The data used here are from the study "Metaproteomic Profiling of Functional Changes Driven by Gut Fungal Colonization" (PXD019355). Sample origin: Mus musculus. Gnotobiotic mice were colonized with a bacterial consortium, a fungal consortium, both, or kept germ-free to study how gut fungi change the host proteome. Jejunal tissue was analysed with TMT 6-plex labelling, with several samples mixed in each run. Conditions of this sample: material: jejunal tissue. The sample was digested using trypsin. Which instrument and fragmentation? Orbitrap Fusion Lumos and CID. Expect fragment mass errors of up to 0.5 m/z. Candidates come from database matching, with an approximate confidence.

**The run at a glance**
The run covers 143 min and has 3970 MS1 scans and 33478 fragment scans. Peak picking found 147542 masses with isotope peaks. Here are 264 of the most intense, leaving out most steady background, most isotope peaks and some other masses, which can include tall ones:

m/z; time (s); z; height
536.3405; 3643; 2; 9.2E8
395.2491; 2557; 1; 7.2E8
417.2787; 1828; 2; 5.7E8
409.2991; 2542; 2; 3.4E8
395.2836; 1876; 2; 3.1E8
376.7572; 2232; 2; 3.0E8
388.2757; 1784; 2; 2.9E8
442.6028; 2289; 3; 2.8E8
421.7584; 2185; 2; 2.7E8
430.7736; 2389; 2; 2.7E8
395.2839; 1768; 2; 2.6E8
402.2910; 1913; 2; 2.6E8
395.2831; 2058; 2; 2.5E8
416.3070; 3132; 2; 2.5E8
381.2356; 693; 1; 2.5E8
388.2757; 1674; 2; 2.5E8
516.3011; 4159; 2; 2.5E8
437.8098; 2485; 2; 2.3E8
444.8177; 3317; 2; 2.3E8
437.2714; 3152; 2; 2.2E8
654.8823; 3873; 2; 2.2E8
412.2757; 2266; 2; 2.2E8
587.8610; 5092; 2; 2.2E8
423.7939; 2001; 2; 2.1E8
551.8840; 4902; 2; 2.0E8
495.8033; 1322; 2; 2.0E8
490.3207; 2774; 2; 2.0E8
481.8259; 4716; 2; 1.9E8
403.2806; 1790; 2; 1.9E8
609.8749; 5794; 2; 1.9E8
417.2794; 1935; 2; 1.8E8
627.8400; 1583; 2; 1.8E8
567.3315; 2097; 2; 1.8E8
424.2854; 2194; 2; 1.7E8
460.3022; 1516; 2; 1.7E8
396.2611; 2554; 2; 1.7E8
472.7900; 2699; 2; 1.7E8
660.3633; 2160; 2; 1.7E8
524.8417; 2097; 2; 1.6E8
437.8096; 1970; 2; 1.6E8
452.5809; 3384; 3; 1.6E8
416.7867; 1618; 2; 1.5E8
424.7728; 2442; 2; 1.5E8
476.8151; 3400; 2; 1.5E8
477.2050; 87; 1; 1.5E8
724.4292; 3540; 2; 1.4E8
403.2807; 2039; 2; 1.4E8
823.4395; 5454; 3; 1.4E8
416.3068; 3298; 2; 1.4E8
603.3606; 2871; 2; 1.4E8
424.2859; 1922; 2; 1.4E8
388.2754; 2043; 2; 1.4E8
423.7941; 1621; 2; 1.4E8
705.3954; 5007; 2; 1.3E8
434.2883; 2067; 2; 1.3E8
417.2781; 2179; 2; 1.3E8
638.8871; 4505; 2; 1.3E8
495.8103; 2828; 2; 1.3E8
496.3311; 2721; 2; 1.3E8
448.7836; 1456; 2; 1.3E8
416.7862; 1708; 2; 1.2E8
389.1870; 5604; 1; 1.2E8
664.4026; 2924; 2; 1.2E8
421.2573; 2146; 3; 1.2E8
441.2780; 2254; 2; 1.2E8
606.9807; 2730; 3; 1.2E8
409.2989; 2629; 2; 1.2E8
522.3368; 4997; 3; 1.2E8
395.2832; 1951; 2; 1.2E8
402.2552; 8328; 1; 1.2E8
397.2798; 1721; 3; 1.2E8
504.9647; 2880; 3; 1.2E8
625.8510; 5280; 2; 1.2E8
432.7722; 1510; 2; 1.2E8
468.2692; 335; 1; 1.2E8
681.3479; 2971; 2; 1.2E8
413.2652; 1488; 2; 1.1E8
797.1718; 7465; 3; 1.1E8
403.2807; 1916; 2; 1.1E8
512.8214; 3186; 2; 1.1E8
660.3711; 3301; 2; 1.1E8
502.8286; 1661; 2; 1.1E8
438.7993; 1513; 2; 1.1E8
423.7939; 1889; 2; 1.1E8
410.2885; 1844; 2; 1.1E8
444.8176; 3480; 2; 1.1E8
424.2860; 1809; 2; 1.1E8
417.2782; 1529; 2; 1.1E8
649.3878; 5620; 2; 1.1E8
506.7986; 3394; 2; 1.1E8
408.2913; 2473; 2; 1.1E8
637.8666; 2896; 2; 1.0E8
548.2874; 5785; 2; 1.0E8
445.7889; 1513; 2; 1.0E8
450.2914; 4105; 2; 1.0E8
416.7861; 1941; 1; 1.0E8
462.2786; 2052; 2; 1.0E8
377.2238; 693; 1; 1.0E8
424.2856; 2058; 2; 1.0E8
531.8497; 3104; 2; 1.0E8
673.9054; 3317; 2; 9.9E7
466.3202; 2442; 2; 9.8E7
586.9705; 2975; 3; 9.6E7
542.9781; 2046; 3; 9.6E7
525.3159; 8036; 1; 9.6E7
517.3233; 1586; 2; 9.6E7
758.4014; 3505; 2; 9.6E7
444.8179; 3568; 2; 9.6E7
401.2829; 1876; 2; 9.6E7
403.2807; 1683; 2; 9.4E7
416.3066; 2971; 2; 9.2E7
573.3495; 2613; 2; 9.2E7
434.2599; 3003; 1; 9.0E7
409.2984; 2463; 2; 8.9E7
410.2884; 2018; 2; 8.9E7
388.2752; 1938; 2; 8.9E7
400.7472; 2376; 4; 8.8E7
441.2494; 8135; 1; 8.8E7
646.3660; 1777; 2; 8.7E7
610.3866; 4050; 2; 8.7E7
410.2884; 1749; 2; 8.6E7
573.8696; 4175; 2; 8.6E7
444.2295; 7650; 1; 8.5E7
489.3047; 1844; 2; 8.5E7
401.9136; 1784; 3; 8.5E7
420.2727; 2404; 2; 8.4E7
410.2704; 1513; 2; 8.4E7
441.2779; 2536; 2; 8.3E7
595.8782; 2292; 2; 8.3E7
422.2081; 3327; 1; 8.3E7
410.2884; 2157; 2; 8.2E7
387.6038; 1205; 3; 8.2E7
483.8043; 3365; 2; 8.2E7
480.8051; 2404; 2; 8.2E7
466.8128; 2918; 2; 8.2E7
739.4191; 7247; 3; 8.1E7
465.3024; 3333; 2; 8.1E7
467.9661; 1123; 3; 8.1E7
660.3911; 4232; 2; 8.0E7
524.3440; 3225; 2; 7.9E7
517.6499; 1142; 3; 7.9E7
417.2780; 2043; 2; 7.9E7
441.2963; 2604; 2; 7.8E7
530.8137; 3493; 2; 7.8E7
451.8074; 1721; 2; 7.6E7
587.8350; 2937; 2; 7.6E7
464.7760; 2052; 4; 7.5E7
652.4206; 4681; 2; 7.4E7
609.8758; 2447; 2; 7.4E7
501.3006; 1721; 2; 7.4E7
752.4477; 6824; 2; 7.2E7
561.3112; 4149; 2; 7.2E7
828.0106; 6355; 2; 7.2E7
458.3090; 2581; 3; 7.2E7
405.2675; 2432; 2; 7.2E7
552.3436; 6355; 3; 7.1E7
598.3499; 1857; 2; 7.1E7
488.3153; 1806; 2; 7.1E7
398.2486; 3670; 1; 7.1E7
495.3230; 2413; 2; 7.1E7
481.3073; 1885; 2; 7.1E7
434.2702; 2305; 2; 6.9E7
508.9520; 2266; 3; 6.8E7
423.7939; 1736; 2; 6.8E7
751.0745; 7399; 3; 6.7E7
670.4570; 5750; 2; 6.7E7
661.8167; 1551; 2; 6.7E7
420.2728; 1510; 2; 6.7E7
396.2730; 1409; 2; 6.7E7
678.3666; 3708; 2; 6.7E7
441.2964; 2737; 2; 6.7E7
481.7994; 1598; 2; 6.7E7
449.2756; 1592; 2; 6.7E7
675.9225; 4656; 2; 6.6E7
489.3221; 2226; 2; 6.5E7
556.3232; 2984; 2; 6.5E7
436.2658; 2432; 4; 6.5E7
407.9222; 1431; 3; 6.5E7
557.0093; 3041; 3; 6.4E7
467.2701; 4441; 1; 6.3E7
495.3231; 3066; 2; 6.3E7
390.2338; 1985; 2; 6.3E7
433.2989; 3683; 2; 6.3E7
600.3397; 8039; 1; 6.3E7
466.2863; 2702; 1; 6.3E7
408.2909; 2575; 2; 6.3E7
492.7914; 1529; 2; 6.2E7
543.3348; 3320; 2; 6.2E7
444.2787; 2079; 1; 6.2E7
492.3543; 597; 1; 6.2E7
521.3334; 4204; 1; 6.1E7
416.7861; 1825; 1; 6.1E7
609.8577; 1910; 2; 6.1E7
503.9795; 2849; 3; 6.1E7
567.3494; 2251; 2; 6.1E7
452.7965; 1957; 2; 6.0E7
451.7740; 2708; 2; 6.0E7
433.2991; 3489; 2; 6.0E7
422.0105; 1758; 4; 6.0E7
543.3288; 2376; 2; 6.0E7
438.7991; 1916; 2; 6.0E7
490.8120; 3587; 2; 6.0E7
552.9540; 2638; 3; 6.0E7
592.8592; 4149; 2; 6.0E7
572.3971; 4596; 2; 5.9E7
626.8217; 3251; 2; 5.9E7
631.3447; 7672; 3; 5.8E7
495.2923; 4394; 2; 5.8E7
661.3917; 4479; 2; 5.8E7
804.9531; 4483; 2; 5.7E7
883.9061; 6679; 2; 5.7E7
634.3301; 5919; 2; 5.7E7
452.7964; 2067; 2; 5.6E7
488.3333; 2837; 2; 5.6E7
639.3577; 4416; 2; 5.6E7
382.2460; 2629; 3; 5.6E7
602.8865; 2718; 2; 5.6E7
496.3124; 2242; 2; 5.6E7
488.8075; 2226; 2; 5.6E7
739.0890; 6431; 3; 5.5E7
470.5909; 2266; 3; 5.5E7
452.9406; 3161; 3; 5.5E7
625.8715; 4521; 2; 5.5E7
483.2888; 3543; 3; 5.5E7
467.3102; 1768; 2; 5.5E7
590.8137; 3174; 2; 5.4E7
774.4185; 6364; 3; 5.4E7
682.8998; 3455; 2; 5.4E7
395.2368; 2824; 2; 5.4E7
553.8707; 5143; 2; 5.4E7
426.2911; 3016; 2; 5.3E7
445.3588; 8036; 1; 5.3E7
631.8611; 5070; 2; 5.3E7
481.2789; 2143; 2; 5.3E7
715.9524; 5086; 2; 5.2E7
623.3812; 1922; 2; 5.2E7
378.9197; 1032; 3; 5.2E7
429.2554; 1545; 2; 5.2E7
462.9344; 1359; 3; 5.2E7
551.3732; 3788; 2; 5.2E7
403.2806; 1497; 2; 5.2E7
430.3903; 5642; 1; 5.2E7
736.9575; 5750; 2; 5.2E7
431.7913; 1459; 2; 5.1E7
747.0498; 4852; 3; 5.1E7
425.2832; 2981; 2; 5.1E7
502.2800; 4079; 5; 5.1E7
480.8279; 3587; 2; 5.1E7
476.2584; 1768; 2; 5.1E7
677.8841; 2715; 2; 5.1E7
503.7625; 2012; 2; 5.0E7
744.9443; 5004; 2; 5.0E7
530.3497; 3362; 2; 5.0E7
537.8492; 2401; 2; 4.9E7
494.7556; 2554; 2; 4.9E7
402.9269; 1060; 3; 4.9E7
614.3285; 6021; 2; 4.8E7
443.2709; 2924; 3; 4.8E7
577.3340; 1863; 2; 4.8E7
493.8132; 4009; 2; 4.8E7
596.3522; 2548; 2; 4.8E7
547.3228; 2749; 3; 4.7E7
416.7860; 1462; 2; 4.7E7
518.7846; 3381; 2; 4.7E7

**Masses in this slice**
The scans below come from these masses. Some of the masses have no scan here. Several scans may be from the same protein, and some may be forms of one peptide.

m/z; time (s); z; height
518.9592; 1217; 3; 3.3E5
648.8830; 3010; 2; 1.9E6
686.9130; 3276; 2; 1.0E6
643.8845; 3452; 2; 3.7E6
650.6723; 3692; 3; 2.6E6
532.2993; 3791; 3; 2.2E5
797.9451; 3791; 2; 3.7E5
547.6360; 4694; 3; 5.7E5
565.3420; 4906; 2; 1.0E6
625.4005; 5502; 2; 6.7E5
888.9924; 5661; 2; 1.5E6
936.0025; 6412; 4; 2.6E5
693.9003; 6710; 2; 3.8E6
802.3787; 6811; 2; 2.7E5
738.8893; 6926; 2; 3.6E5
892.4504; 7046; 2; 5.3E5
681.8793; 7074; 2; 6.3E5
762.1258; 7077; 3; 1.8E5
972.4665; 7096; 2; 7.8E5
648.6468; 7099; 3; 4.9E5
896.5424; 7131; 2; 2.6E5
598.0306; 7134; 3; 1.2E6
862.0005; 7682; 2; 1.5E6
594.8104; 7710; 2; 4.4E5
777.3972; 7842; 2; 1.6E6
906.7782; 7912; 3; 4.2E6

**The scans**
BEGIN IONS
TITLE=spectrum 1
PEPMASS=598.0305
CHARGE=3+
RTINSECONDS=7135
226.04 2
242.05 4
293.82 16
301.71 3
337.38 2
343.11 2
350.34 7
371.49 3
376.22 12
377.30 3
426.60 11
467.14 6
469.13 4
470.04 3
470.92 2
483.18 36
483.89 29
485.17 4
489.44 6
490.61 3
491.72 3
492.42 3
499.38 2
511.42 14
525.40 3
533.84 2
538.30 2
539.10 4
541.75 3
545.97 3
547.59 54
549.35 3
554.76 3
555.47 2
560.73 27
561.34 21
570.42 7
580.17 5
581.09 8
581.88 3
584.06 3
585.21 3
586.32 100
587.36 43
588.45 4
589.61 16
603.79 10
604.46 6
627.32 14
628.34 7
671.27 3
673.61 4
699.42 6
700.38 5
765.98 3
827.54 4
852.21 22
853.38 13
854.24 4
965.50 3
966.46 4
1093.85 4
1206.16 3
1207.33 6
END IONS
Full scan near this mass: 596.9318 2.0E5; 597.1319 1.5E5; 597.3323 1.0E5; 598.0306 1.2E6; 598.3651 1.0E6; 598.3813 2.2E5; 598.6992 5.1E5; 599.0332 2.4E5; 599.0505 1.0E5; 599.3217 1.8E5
Top hit: [+229.1629]-YSFPQIQLPLK[+229.1629]
Conf.: very high
From: Alanine aminotransferase 1 (Gpt, Q8QZR5)
Identified fragments:
ion	m/z
y3	586.32
b7^2+	547.59
y3 isotope	587.36
b6^2+	483.18
y3^2+	293.82
b3	627.32
y1	376.22
b5^2+	426.60
b8^2+	603.79
b3 isotope	628.34
y4	699.42
y2	489.44
y5	827.54
b6	965.50
y2 isotope	490.61
y1 isotope	377.30

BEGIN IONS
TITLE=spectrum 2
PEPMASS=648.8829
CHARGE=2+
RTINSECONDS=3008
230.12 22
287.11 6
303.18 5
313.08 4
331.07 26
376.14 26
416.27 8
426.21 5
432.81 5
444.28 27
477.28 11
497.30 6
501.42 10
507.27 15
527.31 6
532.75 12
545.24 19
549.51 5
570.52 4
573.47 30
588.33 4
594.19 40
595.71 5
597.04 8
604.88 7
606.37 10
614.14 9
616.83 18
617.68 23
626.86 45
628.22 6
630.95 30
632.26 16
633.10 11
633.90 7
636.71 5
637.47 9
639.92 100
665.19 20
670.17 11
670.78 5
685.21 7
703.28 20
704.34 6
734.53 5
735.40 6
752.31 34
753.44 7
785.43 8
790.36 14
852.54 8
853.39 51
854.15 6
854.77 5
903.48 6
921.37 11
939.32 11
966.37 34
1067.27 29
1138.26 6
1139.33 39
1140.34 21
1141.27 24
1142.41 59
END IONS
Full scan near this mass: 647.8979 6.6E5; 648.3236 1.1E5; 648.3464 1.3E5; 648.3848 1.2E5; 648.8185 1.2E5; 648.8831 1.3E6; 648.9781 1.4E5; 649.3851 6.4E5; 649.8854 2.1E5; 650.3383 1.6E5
Top hit: [+229.1629]-TITSASMK[+229.1629]
Conf.: very high
From: Bile salt-activated lipase (Cel, Q64285)
Identified fragments:
ion	m/z
prec-H2O^2+	639.92
y6	853.39
y3	594.19
y5	752.31
y7	966.37
b2	444.28
b1	331.07
y1	376.14
b5	703.28
y4	665.19
b3	545.24
b4	632.26
y2	507.27
b6	790.36
b7	921.37
a2	416.27
b5-H2O	685.21
y5 isotope	753.44
b3-H2O	527.31
b5 isotope	704.34
b7-H2O	903.48
b2-H2O	426.21
a1	303.18

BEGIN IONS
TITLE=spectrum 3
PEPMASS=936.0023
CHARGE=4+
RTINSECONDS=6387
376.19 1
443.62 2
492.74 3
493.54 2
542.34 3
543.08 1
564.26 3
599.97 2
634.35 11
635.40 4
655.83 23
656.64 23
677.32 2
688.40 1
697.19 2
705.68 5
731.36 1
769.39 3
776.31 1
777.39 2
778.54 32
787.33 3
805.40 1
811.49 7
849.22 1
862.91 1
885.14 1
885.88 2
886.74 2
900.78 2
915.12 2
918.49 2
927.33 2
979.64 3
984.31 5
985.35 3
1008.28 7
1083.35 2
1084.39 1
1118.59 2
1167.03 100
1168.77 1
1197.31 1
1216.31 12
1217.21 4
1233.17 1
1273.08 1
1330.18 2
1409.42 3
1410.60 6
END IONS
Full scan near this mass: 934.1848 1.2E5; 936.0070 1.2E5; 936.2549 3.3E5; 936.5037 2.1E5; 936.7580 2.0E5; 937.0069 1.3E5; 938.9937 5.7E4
Top hit: [+229.1629]-GRVPC[+57.0215]QGWLYLSTNFLSFYSFLLGSEIK[+229.1629]
Conf.: very low
Identified fragments:
ion	m/z
b7	984.31
b7^2+	492.74
b7 isotope	985.35
b3	542.34

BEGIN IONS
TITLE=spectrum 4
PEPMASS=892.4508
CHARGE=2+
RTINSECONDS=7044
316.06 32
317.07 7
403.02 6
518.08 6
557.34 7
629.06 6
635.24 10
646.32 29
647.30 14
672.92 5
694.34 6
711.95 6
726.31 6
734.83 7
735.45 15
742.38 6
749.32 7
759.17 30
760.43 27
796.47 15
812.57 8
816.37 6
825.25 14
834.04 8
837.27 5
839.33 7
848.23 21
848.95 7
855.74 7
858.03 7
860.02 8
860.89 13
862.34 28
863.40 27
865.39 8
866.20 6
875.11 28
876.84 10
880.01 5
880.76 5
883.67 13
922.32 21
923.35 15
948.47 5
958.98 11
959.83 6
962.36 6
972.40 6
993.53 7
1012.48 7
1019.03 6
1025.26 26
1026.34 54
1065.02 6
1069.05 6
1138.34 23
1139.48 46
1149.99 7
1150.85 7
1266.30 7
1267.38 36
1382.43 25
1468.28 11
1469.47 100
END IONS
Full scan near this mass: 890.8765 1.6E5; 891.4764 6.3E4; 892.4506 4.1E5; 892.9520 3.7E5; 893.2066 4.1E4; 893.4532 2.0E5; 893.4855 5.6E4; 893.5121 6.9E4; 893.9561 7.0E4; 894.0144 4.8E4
Top hit: [+229.1629]-EYLNLYLQDSPEA
Conf.: very high
From: Glutathione S-transferase omega-1 (Gsto1, O09131)
Identified fragments:
ion	m/z
y3	316.06
y7	759.17
y6	646.32
b5	862.34
b6	1025.26
b7	1138.34
y8	922.32
y8 isotope	923.35
y6 isotope	647.30
b3	635.24
b4	749.32
y5	518.08
y6-NH3	629.06
y4	403.02

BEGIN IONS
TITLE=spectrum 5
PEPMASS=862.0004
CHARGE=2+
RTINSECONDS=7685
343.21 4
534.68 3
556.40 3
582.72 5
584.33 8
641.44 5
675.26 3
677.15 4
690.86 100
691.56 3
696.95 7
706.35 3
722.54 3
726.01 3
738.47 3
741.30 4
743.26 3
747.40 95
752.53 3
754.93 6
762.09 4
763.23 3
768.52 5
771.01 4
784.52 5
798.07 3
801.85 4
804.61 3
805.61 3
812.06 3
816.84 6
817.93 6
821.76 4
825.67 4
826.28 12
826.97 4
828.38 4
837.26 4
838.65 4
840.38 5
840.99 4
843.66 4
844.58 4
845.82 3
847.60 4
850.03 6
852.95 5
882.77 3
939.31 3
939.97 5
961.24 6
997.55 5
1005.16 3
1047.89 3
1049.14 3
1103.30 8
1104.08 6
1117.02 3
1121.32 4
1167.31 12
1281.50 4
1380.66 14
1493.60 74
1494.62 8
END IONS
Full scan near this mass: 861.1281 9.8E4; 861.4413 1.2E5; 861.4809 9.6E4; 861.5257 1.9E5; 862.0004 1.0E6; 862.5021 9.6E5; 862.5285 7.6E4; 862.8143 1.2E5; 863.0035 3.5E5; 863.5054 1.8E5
Top hit: [+229.1629]-LNEIANLAVNVIPN
Conf.: low
From: UDP-glucuronosyltransferase 2A3 (Ugt2a3, Q8BWQ1), if the peptide is right
Identified fragments:
ion	m/z
b12	1493.60
y13 or b11	1380.66
b9	1167.31
b12 isotope	1494.62
b7	997.55
b10	1281.50

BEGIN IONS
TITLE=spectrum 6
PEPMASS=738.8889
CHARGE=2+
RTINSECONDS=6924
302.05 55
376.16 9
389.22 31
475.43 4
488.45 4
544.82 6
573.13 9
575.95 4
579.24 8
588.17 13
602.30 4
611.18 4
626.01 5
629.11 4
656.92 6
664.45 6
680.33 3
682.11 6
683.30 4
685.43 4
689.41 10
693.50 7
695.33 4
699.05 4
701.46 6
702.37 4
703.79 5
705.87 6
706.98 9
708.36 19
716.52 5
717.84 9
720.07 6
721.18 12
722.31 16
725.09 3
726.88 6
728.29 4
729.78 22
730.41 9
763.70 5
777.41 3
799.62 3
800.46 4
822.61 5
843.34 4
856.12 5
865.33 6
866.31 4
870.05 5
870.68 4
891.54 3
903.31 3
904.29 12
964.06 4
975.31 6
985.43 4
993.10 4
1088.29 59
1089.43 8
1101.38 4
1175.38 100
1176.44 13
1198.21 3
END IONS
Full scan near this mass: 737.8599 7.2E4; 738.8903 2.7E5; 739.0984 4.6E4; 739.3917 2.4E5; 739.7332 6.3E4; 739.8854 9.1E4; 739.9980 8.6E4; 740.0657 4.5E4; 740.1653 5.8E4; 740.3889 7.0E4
Top hit: [+229.1629]-AISQSGMALSPW
Conf.: very high
From: Bile salt-activated lipase (Cel, Q64285)
Identified fragments:
ion	m/z
b10	1175.38
b9	1088.29
y2	302.05
y3	389.22
prec-H2O^2+	729.78
b7	904.29
y5	573.13
b9 isotope	1089.43
b8	975.31
b4	629.11
b4-H2O	611.18

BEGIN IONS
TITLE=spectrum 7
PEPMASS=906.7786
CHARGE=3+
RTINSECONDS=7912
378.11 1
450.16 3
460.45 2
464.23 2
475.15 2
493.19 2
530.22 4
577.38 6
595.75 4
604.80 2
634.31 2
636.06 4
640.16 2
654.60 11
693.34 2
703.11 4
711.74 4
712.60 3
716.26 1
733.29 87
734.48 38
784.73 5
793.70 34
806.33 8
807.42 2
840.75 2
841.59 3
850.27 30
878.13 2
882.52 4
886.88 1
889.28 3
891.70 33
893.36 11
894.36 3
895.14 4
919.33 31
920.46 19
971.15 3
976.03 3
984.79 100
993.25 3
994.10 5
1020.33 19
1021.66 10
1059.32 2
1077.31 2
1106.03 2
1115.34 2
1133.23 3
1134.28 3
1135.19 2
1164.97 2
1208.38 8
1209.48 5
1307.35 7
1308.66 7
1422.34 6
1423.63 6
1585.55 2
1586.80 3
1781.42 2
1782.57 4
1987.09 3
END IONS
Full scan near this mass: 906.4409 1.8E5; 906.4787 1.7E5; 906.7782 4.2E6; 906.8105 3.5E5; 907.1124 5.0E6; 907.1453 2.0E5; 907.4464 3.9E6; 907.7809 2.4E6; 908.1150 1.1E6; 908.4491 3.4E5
Top hit: [+229.1629]-SFLGGDSPSMVDYLTWPWFQR
Conf.: very high
From: Glutathione S-transferase omega-1 (Gsto1, O09131)
Identified fragments:
ion	m/z
b16-H2O^2+	984.79
y5	733.29
y5 isotope	734.48
b13^2+	793.70
b15-H2O^2+	891.70
y6	919.33
b14^2+	850.27
y6 isotope	920.46
y7	1020.33
b7	893.36
b11^2+	654.60
b6	806.33
b11	1307.35
b12	1422.34
b3	577.38
y4	636.06
b12^2+	711.74
b10-H2O^2+	595.75
b7 isotope	894.36
b16^2+	993.25
y3	450.16
b6 isotope	807.42
b13	1585.55
b9	1077.31
y8-H2O	1115.34
b4	634.31
b2	464.23

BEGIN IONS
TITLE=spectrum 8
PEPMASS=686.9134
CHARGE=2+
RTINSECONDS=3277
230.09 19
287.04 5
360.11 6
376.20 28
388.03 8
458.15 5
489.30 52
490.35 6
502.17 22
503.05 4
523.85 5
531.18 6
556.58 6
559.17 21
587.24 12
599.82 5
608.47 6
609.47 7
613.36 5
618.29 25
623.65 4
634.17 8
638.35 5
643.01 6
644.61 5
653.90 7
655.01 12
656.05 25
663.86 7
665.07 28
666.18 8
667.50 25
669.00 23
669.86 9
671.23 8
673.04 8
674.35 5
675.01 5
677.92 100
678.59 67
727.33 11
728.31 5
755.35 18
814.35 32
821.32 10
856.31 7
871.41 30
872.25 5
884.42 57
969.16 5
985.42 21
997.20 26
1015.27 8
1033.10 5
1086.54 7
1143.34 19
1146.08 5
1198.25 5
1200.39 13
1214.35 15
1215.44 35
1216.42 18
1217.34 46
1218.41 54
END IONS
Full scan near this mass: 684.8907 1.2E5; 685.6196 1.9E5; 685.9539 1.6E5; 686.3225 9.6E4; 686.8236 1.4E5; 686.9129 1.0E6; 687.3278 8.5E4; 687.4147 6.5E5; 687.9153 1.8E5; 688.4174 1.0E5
Top hit: [+229.1629]-GTNGPVELK[+229.1629]
Conf.: very high
From: Caspase-3 (Casp3, P70677)
Identified fragments:
ion	m/z
prec-H2O^2+	677.92
b7	884.42
y2	489.30
y5	814.35
y6	871.41
y1	376.20
y3	618.29
b3	502.17
b4	559.17
y7	985.42
b6	755.35
a6	727.33
b2	388.03
y8	1086.54
a7	856.31
a2	360.11
y2 isotope	490.35
a4	531.18
b1	287.04
y6 isotope	872.25
b5-H2O	638.35
b3 isotope	503.05

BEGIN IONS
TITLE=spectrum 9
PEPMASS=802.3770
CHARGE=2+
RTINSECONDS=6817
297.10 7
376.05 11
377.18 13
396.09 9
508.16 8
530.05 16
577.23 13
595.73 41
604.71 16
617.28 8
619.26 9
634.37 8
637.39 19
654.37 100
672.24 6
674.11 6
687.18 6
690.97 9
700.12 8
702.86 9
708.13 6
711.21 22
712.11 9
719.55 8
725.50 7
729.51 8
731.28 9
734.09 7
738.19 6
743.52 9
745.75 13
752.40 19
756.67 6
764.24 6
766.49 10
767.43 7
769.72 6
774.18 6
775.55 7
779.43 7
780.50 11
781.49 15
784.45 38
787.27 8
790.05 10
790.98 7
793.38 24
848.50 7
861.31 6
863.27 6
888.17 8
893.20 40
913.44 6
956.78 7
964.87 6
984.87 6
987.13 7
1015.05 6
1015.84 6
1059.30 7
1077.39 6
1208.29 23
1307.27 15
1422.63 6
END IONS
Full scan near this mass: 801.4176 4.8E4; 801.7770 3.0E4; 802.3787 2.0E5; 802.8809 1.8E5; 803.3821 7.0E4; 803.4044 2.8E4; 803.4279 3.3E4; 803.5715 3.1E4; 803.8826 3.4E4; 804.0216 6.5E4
Against scan 7, the neutral mass is about 1114.57 Da lighter. Recurring here: that scan's b3, b7, b9, b11 and b12.
Top hit: [+229.1629]-SFLGGDSPSMVDY
Conf.: very high
From: Glutathione S-transferase omega-1 (Gsto1, O09131)
Identified fragments:
ion	m/z
b7	893.20
prec-H2O^2+	793.38
b10	1208.29
y6	711.21
b11	1307.27
b3	577.23
b5	690.97
y6 isotope	712.11
y3	396.09
y2	297.10
b9-H2O	1059.30
b12	1422.63
b9	1077.39

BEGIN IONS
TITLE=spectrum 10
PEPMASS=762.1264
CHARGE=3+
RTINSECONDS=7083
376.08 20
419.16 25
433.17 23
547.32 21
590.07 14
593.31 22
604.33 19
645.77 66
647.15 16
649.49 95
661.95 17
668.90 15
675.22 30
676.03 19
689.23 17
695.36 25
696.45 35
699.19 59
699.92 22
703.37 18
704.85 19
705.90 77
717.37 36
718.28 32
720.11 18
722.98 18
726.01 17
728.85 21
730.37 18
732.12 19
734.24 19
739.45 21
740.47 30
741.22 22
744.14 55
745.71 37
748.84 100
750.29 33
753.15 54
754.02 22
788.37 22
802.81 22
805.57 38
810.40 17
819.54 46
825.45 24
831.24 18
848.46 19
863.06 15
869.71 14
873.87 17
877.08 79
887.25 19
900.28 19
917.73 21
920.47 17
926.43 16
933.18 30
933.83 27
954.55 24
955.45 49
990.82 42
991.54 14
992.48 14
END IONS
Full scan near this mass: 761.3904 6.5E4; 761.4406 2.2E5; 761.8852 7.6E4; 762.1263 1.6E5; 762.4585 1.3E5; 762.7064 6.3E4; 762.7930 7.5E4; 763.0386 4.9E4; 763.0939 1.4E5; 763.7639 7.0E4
Top hit: [+229.1629]-LSTIQNADLIVVIQNGK[+229.1629]
Conf.: high
From: ATP-dependent translocase ABCB1 (Abcb1a, P21447)
Identified fragments:
ion	m/z
b12^2+	748.84
b16^2+	955.45
b13^2+	805.57
y4	675.22
y2	433.17
b9^2+	593.31
y5	788.37
y3	547.32
y1	376.08
b14^2+	869.71

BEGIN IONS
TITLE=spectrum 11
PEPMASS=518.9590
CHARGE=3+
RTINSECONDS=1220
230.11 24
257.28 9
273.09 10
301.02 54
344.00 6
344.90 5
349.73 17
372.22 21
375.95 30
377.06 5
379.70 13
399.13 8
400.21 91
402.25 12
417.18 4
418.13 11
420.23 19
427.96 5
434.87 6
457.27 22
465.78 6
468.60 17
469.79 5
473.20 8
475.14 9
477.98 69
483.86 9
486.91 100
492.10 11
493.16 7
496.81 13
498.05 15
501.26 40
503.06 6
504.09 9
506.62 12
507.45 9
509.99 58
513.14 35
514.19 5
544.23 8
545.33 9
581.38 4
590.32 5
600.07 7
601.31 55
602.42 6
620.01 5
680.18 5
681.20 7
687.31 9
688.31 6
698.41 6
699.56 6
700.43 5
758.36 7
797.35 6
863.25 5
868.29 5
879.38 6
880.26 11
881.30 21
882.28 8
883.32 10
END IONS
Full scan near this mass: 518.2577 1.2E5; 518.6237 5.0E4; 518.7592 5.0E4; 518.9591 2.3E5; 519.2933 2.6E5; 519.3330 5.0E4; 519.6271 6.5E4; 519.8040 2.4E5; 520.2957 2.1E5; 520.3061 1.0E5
Top hit: [+229.1629]-QQDPVASSHK[+229.1629]
Conf.: very high
From: Glutathione S-transferase omega-1 (Gsto1, O09131)
Identified fragments:
ion	m/z
y9^3+	400.21
y7^2+ or b7^2+	477.98
b3	601.31
b3^2+ or y3^2+	301.02
y2	513.14
y1	375.95
y6-H2O^2+	420.23
y5^2+	379.70
y4	687.31
y2^2+	257.28
b5^2+	399.13
y5	758.36
b4-NH3	681.20
b5	797.35
b3 isotope	602.42
b4	698.41
y1 isotope	377.06
y2 isotope	514.19
b6	868.29
b4-H2O	680.18

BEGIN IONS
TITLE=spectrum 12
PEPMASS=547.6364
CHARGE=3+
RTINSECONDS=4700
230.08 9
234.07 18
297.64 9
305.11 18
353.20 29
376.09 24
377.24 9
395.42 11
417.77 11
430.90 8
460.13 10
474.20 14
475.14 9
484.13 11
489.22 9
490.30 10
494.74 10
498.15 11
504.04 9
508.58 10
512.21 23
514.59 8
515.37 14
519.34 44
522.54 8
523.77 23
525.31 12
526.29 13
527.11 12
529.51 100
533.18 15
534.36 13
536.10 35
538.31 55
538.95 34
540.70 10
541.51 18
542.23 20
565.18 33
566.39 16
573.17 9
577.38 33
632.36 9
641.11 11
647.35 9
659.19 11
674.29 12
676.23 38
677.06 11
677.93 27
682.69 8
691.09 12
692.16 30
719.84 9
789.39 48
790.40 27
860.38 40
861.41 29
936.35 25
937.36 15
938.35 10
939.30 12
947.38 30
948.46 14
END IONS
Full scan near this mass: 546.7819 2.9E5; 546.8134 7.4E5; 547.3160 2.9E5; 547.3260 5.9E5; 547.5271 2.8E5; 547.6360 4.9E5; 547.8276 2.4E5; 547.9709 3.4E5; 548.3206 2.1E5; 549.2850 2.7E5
Top hit: [+229.1629]-LPHQFDTLVGER
Conf.: moderate
From: ATP-dependent translocase ABCB1 (Abcb1a, P21447) (or a close relative), if the peptide is right
Identified fragments:
ion	m/z
y7	789.39
b3	577.38
b4^2+	353.20
y7 isotope	790.40
y8	936.35
y8 isotope	937.36
y6	674.29
y7^2+	395.42
y4	460.13
y5	573.17

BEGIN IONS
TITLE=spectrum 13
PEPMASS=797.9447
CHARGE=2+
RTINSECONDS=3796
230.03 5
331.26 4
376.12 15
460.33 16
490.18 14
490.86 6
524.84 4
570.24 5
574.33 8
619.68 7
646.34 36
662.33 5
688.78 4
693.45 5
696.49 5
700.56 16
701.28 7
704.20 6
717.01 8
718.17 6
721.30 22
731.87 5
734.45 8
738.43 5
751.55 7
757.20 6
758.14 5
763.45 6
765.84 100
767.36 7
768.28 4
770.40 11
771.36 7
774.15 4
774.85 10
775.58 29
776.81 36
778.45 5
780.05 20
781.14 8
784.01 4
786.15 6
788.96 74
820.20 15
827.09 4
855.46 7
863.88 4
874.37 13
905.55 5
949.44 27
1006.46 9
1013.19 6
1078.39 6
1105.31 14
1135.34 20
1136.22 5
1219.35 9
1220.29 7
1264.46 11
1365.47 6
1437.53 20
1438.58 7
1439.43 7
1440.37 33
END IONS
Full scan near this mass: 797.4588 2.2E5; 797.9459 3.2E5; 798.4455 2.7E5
Top hit: [+229.1629]-TEGGFVEGVNK[+229.1629]
Conf.: very high
From: Bile salt-activated lipase (Cel, Q64285)
Identified fragments:
ion	m/z
prec-H2O^2+	788.96
y4	646.34
y5	775.58
b7	949.44
b5	721.30
y9	1135.34
b2	460.33
b6	820.20
y1	376.12
y2	490.18
b9	1105.31
y6	874.37
y10	1264.46
b10	1219.35
b8	1006.46
b4	574.33
b10 isotope	1220.29
y5-H2O	757.20
y8	1078.39
y9 isotope	1136.22
b1	331.26

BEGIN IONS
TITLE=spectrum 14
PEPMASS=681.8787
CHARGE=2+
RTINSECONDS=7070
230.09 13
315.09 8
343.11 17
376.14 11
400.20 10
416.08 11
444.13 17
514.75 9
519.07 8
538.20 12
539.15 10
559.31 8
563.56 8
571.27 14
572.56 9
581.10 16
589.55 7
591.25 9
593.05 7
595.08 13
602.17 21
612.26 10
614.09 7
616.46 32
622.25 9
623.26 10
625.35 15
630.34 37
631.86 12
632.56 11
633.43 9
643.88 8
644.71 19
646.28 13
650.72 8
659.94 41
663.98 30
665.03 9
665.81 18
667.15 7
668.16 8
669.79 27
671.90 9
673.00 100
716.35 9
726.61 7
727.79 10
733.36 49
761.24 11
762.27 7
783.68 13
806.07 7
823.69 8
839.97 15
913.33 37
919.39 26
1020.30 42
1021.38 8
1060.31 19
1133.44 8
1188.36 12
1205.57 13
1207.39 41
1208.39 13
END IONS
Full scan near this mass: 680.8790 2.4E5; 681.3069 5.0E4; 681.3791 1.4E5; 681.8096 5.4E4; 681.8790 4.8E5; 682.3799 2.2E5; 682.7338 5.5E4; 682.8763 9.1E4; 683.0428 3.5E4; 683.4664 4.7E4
Relative to scan 7, this peptide measures about 1355.57 Da lighter. The peaks in common include that scan's y5, y6 and y7.
Top hit: [+229.1629]-LTWPWFQR
Conf.: very high
From: Glutathione S-transferase omega-1 (Gsto1, O09131)
Identified fragments:
ion	m/z
prec-H2O^2+	673.00
y5	733.36
y7	1020.30
b3	630.34
b5	913.33
y6	919.39
a3	602.17
b6	1060.31
b1	343.11
b2	444.13
b7	1188.36
a2	416.08
b3-H2O	612.26
y7 isotope	1021.38
a1	315.09

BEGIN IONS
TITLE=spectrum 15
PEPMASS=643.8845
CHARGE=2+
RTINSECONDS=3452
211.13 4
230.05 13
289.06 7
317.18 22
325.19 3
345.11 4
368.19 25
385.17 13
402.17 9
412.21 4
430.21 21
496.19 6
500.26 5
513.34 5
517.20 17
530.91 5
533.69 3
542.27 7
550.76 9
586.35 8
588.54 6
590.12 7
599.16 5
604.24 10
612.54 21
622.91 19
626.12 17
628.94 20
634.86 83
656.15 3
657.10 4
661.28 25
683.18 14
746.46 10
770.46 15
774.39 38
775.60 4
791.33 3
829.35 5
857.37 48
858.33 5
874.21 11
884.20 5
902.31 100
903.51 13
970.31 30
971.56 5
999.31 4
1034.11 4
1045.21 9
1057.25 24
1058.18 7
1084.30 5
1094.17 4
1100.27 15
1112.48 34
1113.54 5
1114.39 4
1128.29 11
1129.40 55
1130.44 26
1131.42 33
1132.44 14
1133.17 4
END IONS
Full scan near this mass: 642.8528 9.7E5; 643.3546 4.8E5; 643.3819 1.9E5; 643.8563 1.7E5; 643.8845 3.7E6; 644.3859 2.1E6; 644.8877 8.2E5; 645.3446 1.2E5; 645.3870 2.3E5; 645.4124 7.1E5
Top hit: [+229.1629]-SISSGIQPIR
Conf.: very high
From: Alanine aminotransferase 1 (Gpt, Q8QZR5)
Identified fragments:
ion	m/z
b7	902.31
prec-H2O^2+	634.86
y8	857.37
b6	774.39
b9	1112.48
y9	970.31
y3-NH3	368.19
b5	661.28
b1	317.18
b2	430.21
b3	517.20
y5	626.12
y7	770.46
y6	683.18
y3	385.17
b4	604.24
a2	402.17
b4-H2O	586.35
a1	289.06
y4-NH3	496.19
y8 isotope	858.33
b9 isotope	1113.54
y4	513.34
b2-H2O	412.21
b8	999.31

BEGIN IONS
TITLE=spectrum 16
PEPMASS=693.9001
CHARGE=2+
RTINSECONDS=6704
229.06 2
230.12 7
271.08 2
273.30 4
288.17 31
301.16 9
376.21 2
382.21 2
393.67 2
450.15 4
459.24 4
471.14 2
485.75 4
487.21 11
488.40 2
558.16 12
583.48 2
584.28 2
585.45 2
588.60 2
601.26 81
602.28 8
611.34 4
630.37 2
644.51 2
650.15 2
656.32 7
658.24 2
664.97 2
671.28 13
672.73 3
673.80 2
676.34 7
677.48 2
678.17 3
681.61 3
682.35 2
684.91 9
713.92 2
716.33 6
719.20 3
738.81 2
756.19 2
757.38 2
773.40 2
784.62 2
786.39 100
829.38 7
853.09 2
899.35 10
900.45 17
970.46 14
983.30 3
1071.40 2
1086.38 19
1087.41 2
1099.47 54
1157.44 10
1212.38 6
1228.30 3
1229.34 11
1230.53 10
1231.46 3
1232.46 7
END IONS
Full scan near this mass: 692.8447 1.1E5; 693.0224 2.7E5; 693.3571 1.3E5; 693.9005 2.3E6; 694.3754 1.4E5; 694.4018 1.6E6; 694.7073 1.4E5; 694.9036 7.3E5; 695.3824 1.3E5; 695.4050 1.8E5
Top hit: [+229.1629]-AWALDIAELR
Conf.: very high
From: Alanine aminotransferase 1 (Gpt, Q8QZR5)
Identified fragments:
ion	m/z
b5	786.39
y5	601.26
b8	1099.47
y2	288.17
y9	1086.38
y8	900.45
b7	970.46
b4	671.28
b3	558.16
b2	487.21
b6	899.35
b1	301.16
prec-H2O^2+	684.91
y5 isotope	602.28
y7	829.38
y6	716.33
a2	459.24
y2-NH3	271.08
b2 isotope	488.40
y9 isotope	1087.41

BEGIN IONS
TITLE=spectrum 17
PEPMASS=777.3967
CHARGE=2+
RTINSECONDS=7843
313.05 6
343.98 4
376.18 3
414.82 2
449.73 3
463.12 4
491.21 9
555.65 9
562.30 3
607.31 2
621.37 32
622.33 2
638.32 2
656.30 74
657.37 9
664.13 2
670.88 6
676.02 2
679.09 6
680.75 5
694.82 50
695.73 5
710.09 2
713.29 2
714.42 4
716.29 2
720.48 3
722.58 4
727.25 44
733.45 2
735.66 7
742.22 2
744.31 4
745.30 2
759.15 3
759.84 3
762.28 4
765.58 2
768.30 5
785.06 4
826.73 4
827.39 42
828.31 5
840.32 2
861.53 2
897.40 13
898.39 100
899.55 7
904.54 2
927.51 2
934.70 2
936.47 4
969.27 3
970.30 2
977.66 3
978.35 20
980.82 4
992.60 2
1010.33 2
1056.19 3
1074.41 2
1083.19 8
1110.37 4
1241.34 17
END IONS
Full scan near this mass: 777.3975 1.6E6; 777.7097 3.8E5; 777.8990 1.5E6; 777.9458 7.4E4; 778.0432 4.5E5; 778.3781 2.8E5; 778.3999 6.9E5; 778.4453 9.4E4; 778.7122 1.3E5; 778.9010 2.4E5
Top hit: [+229.1629]-AQDLGLAPDMFF
Conf.: very high
From: Alanine aminotransferase 1 (Gpt, Q8QZR5)
Identified fragments:
ion	m/z
b7	898.39
y5	656.30
y6	727.25
b6	827.39
b8-NH3	978.35
b10	1241.34
y8	897.40
b7 isotope	899.55
y2	313.05
prec-H2O^2+	768.30
b6 isotope	828.31
b9	1110.37
b5	714.42
y5-H2O	638.32
y7	840.32
y9	1010.33

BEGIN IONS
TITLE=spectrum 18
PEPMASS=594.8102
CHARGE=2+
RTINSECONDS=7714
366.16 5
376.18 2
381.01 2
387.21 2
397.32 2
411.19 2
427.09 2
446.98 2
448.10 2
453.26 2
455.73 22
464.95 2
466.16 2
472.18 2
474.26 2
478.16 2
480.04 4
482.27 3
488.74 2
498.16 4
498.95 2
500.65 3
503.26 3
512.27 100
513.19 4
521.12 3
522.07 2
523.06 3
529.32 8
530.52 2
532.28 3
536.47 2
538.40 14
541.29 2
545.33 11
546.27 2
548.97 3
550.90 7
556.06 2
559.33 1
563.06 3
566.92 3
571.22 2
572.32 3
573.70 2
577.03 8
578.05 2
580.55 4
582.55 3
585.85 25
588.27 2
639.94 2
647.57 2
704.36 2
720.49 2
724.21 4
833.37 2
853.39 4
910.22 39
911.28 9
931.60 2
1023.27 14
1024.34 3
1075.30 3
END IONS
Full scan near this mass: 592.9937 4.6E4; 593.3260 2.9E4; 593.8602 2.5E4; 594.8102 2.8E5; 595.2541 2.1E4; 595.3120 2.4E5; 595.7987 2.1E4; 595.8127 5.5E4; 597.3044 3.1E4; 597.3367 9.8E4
Top hit: [+229.1629]-FAFEEGLF
Conf.: high
From: Alanine aminotransferase 1 (Gpt, Q8QZR5)
Identified fragments:
ion	m/z
b6	910.22
prec-H2O^2+	585.85
b7	1023.27
b6 isotope	911.28
b4	724.21
b5	853.39
b7 isotope	1024.34
y4	464.95

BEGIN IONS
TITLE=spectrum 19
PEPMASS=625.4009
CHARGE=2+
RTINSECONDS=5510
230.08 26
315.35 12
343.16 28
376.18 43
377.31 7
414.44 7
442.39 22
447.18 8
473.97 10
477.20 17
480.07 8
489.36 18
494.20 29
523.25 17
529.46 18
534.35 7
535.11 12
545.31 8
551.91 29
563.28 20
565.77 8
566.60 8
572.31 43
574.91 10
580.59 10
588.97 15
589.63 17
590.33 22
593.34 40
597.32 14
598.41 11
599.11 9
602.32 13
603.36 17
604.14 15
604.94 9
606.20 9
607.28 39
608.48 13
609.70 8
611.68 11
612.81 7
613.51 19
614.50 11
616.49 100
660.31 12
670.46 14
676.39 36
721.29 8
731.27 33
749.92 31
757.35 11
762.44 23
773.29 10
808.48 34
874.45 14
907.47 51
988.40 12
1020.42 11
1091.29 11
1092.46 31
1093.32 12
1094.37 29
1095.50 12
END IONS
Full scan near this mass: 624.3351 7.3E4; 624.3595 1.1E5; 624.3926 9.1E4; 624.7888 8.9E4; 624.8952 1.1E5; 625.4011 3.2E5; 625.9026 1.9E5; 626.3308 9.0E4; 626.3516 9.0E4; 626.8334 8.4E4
Top hit: [+229.1629]-IVSMLTK[+229.1629]
Conf.: very high
From: Caspase-3 (Casp3, P70677)
Identified fragments:
ion	m/z
prec-H2O^2+	616.49
y6	907.47
y1	376.18
y3-H2O	572.31
y5	808.48
b1	343.16
b2	442.39
y3	590.33
y2	477.20
b6	874.45
b4	660.31
b5	773.29
y4	721.29
a2	414.44
y1 isotope	377.31

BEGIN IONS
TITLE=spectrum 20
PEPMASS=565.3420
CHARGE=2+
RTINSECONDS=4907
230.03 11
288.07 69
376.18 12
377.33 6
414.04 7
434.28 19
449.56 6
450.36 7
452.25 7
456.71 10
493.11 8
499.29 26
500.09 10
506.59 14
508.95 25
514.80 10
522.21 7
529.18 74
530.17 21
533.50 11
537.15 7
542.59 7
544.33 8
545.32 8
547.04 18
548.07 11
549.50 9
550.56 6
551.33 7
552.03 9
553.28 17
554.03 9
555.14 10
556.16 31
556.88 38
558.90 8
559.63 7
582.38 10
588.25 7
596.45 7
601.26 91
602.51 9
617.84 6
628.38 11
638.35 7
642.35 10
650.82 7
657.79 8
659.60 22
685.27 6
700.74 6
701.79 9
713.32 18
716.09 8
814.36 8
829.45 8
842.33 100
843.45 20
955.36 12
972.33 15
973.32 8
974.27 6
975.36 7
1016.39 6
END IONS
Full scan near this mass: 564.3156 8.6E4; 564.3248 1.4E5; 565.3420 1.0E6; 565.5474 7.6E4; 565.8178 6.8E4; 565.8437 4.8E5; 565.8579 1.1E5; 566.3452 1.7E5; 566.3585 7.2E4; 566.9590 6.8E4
Relative to scan 16, this peptide measures about 257.12 Da lighter. Recurring here: that scan's y2, y5 and y7. Shifted by that mass: that scan's b4 to 414.04 (b2 here), b5 to 529.18 (b3 here), b6 to 642.35 (b4 here), b7 to 713.32 (b5 here), b8 to 842.33 (b6 here).
Top hit: [+229.1629]-ALDIAELR
Conf.: very high
From: Alanine aminotransferase 1 (Gpt, Q8QZR5)
Identified fragments:
ion	m/z
b6	842.33
y5	601.26
b3	529.18
y2	288.07
prec-H2O^2+	556.16
b3 isotope	530.17
b6 isotope	843.45
b5	713.32
b7	955.36
b4	642.35
y7	829.45
a6	814.36
b2	414.04

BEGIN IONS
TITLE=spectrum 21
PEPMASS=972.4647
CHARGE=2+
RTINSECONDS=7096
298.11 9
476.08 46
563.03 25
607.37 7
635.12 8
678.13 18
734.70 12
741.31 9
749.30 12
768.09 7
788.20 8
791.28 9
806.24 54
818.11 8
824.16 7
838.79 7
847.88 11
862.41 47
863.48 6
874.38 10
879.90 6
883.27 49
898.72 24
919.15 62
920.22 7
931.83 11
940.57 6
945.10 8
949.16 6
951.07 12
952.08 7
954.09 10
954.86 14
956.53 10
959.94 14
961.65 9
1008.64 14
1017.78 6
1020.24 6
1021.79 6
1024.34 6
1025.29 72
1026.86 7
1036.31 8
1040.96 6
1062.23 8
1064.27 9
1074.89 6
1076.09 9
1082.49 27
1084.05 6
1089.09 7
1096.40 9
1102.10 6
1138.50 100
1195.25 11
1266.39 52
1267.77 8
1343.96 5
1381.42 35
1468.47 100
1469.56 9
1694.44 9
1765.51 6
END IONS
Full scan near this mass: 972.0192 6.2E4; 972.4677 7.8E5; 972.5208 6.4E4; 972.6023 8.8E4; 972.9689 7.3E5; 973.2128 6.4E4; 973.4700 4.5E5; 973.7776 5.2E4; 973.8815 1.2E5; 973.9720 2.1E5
Against scan 4, this peptide measures about 160.03 Da heavier. The peaks in common include scan 4's b3, b4, b5, b6 and b7. Shifted by that mass: that scan's y3 to 476.08 (y4 here), y4 to 563.03 (y5 here), y5 to 678.13 (y6 here), y6 to 806.24 (y7 here), y7 to 919.15 (y8 here).
Top hit: [+229.1629]-EYLNLYLQDSPEAC[+57.0215]
Conf.: very high
From: Glutathione S-transferase omega-1 (Gsto1, O09131)
Identified fragments:
ion	m/z
b7	1138.50
b10	1468.47
b6	1025.29
y8	919.15
y7	806.24
b8	1266.39
b5	862.41
y4	476.08
b9	1381.42
y9	1082.49
y5	563.03
y6	678.13
b4	749.30
y10	1195.25
b10 isotope	1469.56
y9-H2O	1064.27
y7-H2O	788.20
b3	635.12
y8 isotope	920.22
a3	607.37
b5 isotope	863.48
b13	1765.51

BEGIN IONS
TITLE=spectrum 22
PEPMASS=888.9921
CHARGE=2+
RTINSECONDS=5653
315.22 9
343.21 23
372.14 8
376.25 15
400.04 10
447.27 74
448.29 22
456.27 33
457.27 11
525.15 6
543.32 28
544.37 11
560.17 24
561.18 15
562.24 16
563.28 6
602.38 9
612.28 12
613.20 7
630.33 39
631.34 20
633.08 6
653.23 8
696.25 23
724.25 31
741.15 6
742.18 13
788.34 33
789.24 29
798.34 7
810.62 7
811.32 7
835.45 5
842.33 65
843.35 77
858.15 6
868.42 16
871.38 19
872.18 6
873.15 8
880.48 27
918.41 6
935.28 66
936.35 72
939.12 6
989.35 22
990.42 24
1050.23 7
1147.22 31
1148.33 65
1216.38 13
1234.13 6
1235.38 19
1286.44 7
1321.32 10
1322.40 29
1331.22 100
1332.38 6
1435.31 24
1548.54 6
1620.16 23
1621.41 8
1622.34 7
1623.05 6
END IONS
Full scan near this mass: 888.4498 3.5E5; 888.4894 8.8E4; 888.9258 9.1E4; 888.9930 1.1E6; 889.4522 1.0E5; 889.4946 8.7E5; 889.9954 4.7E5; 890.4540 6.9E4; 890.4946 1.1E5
Top hit: [+229.1629]-LLSSPDFPEDAK[+229.1629]
Conf.: very high
From: Alanine aminotransferase 1 (Gpt, Q8QZR5)
Identified fragments:
ion	m/z
y2	447.27
y6	935.28
b6	842.33
b4	630.33
y5	788.34
b2	456.27
b3	543.32
b1	343.21
y2 isotope	448.29
b7	989.35
b4 isotope	631.34
y3	562.24
y1	376.25
b4-H2O	612.28
b3 isotope	544.37
b2 isotope	457.27
a4	602.38
a1	315.22
y3 isotope	563.28
y6-NH3	918.41
b3-H2O	525.15

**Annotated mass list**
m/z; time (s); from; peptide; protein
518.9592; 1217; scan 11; [+229.1629]-QQDPVASSHK[+229.1629]; Gsto1
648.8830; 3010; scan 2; [+229.1629]-TITSASMK[+229.1629]; Cel
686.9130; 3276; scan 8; [+229.1629]-GTNGPVELK[+229.1629]; Casp3
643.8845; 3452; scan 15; [+229.1629]-SISSGIQPIR; Gpt
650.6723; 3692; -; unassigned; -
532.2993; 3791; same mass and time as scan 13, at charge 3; [+229.1629]-TEGGFVEGVNK[+229.1629]; Cel
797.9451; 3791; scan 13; [+229.1629]-TEGGFVEGVNK[+229.1629]; Cel
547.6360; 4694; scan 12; [+229.1629]-LPHQFDTLVGER (uncertain); Abcb1a (or a close relative), if the peptide is right
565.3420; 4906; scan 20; [+229.1629]-ALDIAELR; Gpt
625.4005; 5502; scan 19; [+229.1629]-IVSMLTK[+229.1629]; Casp3
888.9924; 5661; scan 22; [+229.1629]-LLSSPDFPEDAK[+229.1629]; Gpt
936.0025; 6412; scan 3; [+229.1629]-GRVPC[+57.0215]QGWLYLSTNFLSFYSFLLGSEIK[+229.1629] (only a guess); -
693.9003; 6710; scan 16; [+229.1629]-AWALDIAELR; Gpt
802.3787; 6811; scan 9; [+229.1629]-SFLGGDSPSMVDY; Gsto1
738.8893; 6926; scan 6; [+229.1629]-AISQSGMALSPW; Cel
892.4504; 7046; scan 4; [+229.1629]-EYLNLYLQDSPEA; Gsto1
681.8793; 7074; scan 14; [+229.1629]-LTWPWFQR; Gsto1
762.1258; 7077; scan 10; [+229.1629]-LSTIQNADLIVVIQNGK[+229.1629]; Abcb1a
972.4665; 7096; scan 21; [+229.1629]-EYLNLYLQDSPEAC[+57.0215]; Gsto1
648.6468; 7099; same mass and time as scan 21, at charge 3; [+229.1629]-EYLNLYLQDSPEAC[+57.0215]; Gsto1
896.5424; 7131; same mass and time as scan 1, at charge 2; [+229.1629]-YSFPQIQLPLK[+229.1629]; Gpt
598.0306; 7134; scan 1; [+229.1629]-YSFPQIQLPLK[+229.1629]; Gpt
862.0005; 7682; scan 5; [+229.1629]-LNEIANLAVNVIPN (uncertain); Ugt2a3, if the peptide is right
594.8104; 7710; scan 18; [+229.1629]-FAFEEGLF; Gpt
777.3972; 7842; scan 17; [+229.1629]-AQDLGLAPDMFF; Gpt
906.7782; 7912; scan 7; [+229.1629]-SFLGGDSPSMVDYLTWPWFQR; Gsto1

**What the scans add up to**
- Scans 1, 15, 16, 17, 18, 20 and 22: 7 peptides of Alanine aminotransferase 1 (Gpt, Q8QZR5). These scans cover residues 94-105, 124-133, 213-222, 261-268, 413-423 and 428-439 of its 496 residues.
- Scans 2, 6 and 13: 3 peptides of Bile salt-activated lipase (Cel, Q64285). These scans cover residues 28-38, 236-247 and 524-531 of its 599 residues.
- Scans 4, 7, 9, 11, 14 and 21: 6 peptides of Glutathione S-transferase omega-1 (Gsto1, O09131). These scans cover residues 162-182, 206-215 and 223-236 of its 240 residues.
- Scans 8 and 19: 2 peptides of Caspase-3 (Casp3, P70677). These scans cover residues 129-137 and 265-271 of its 277 residues.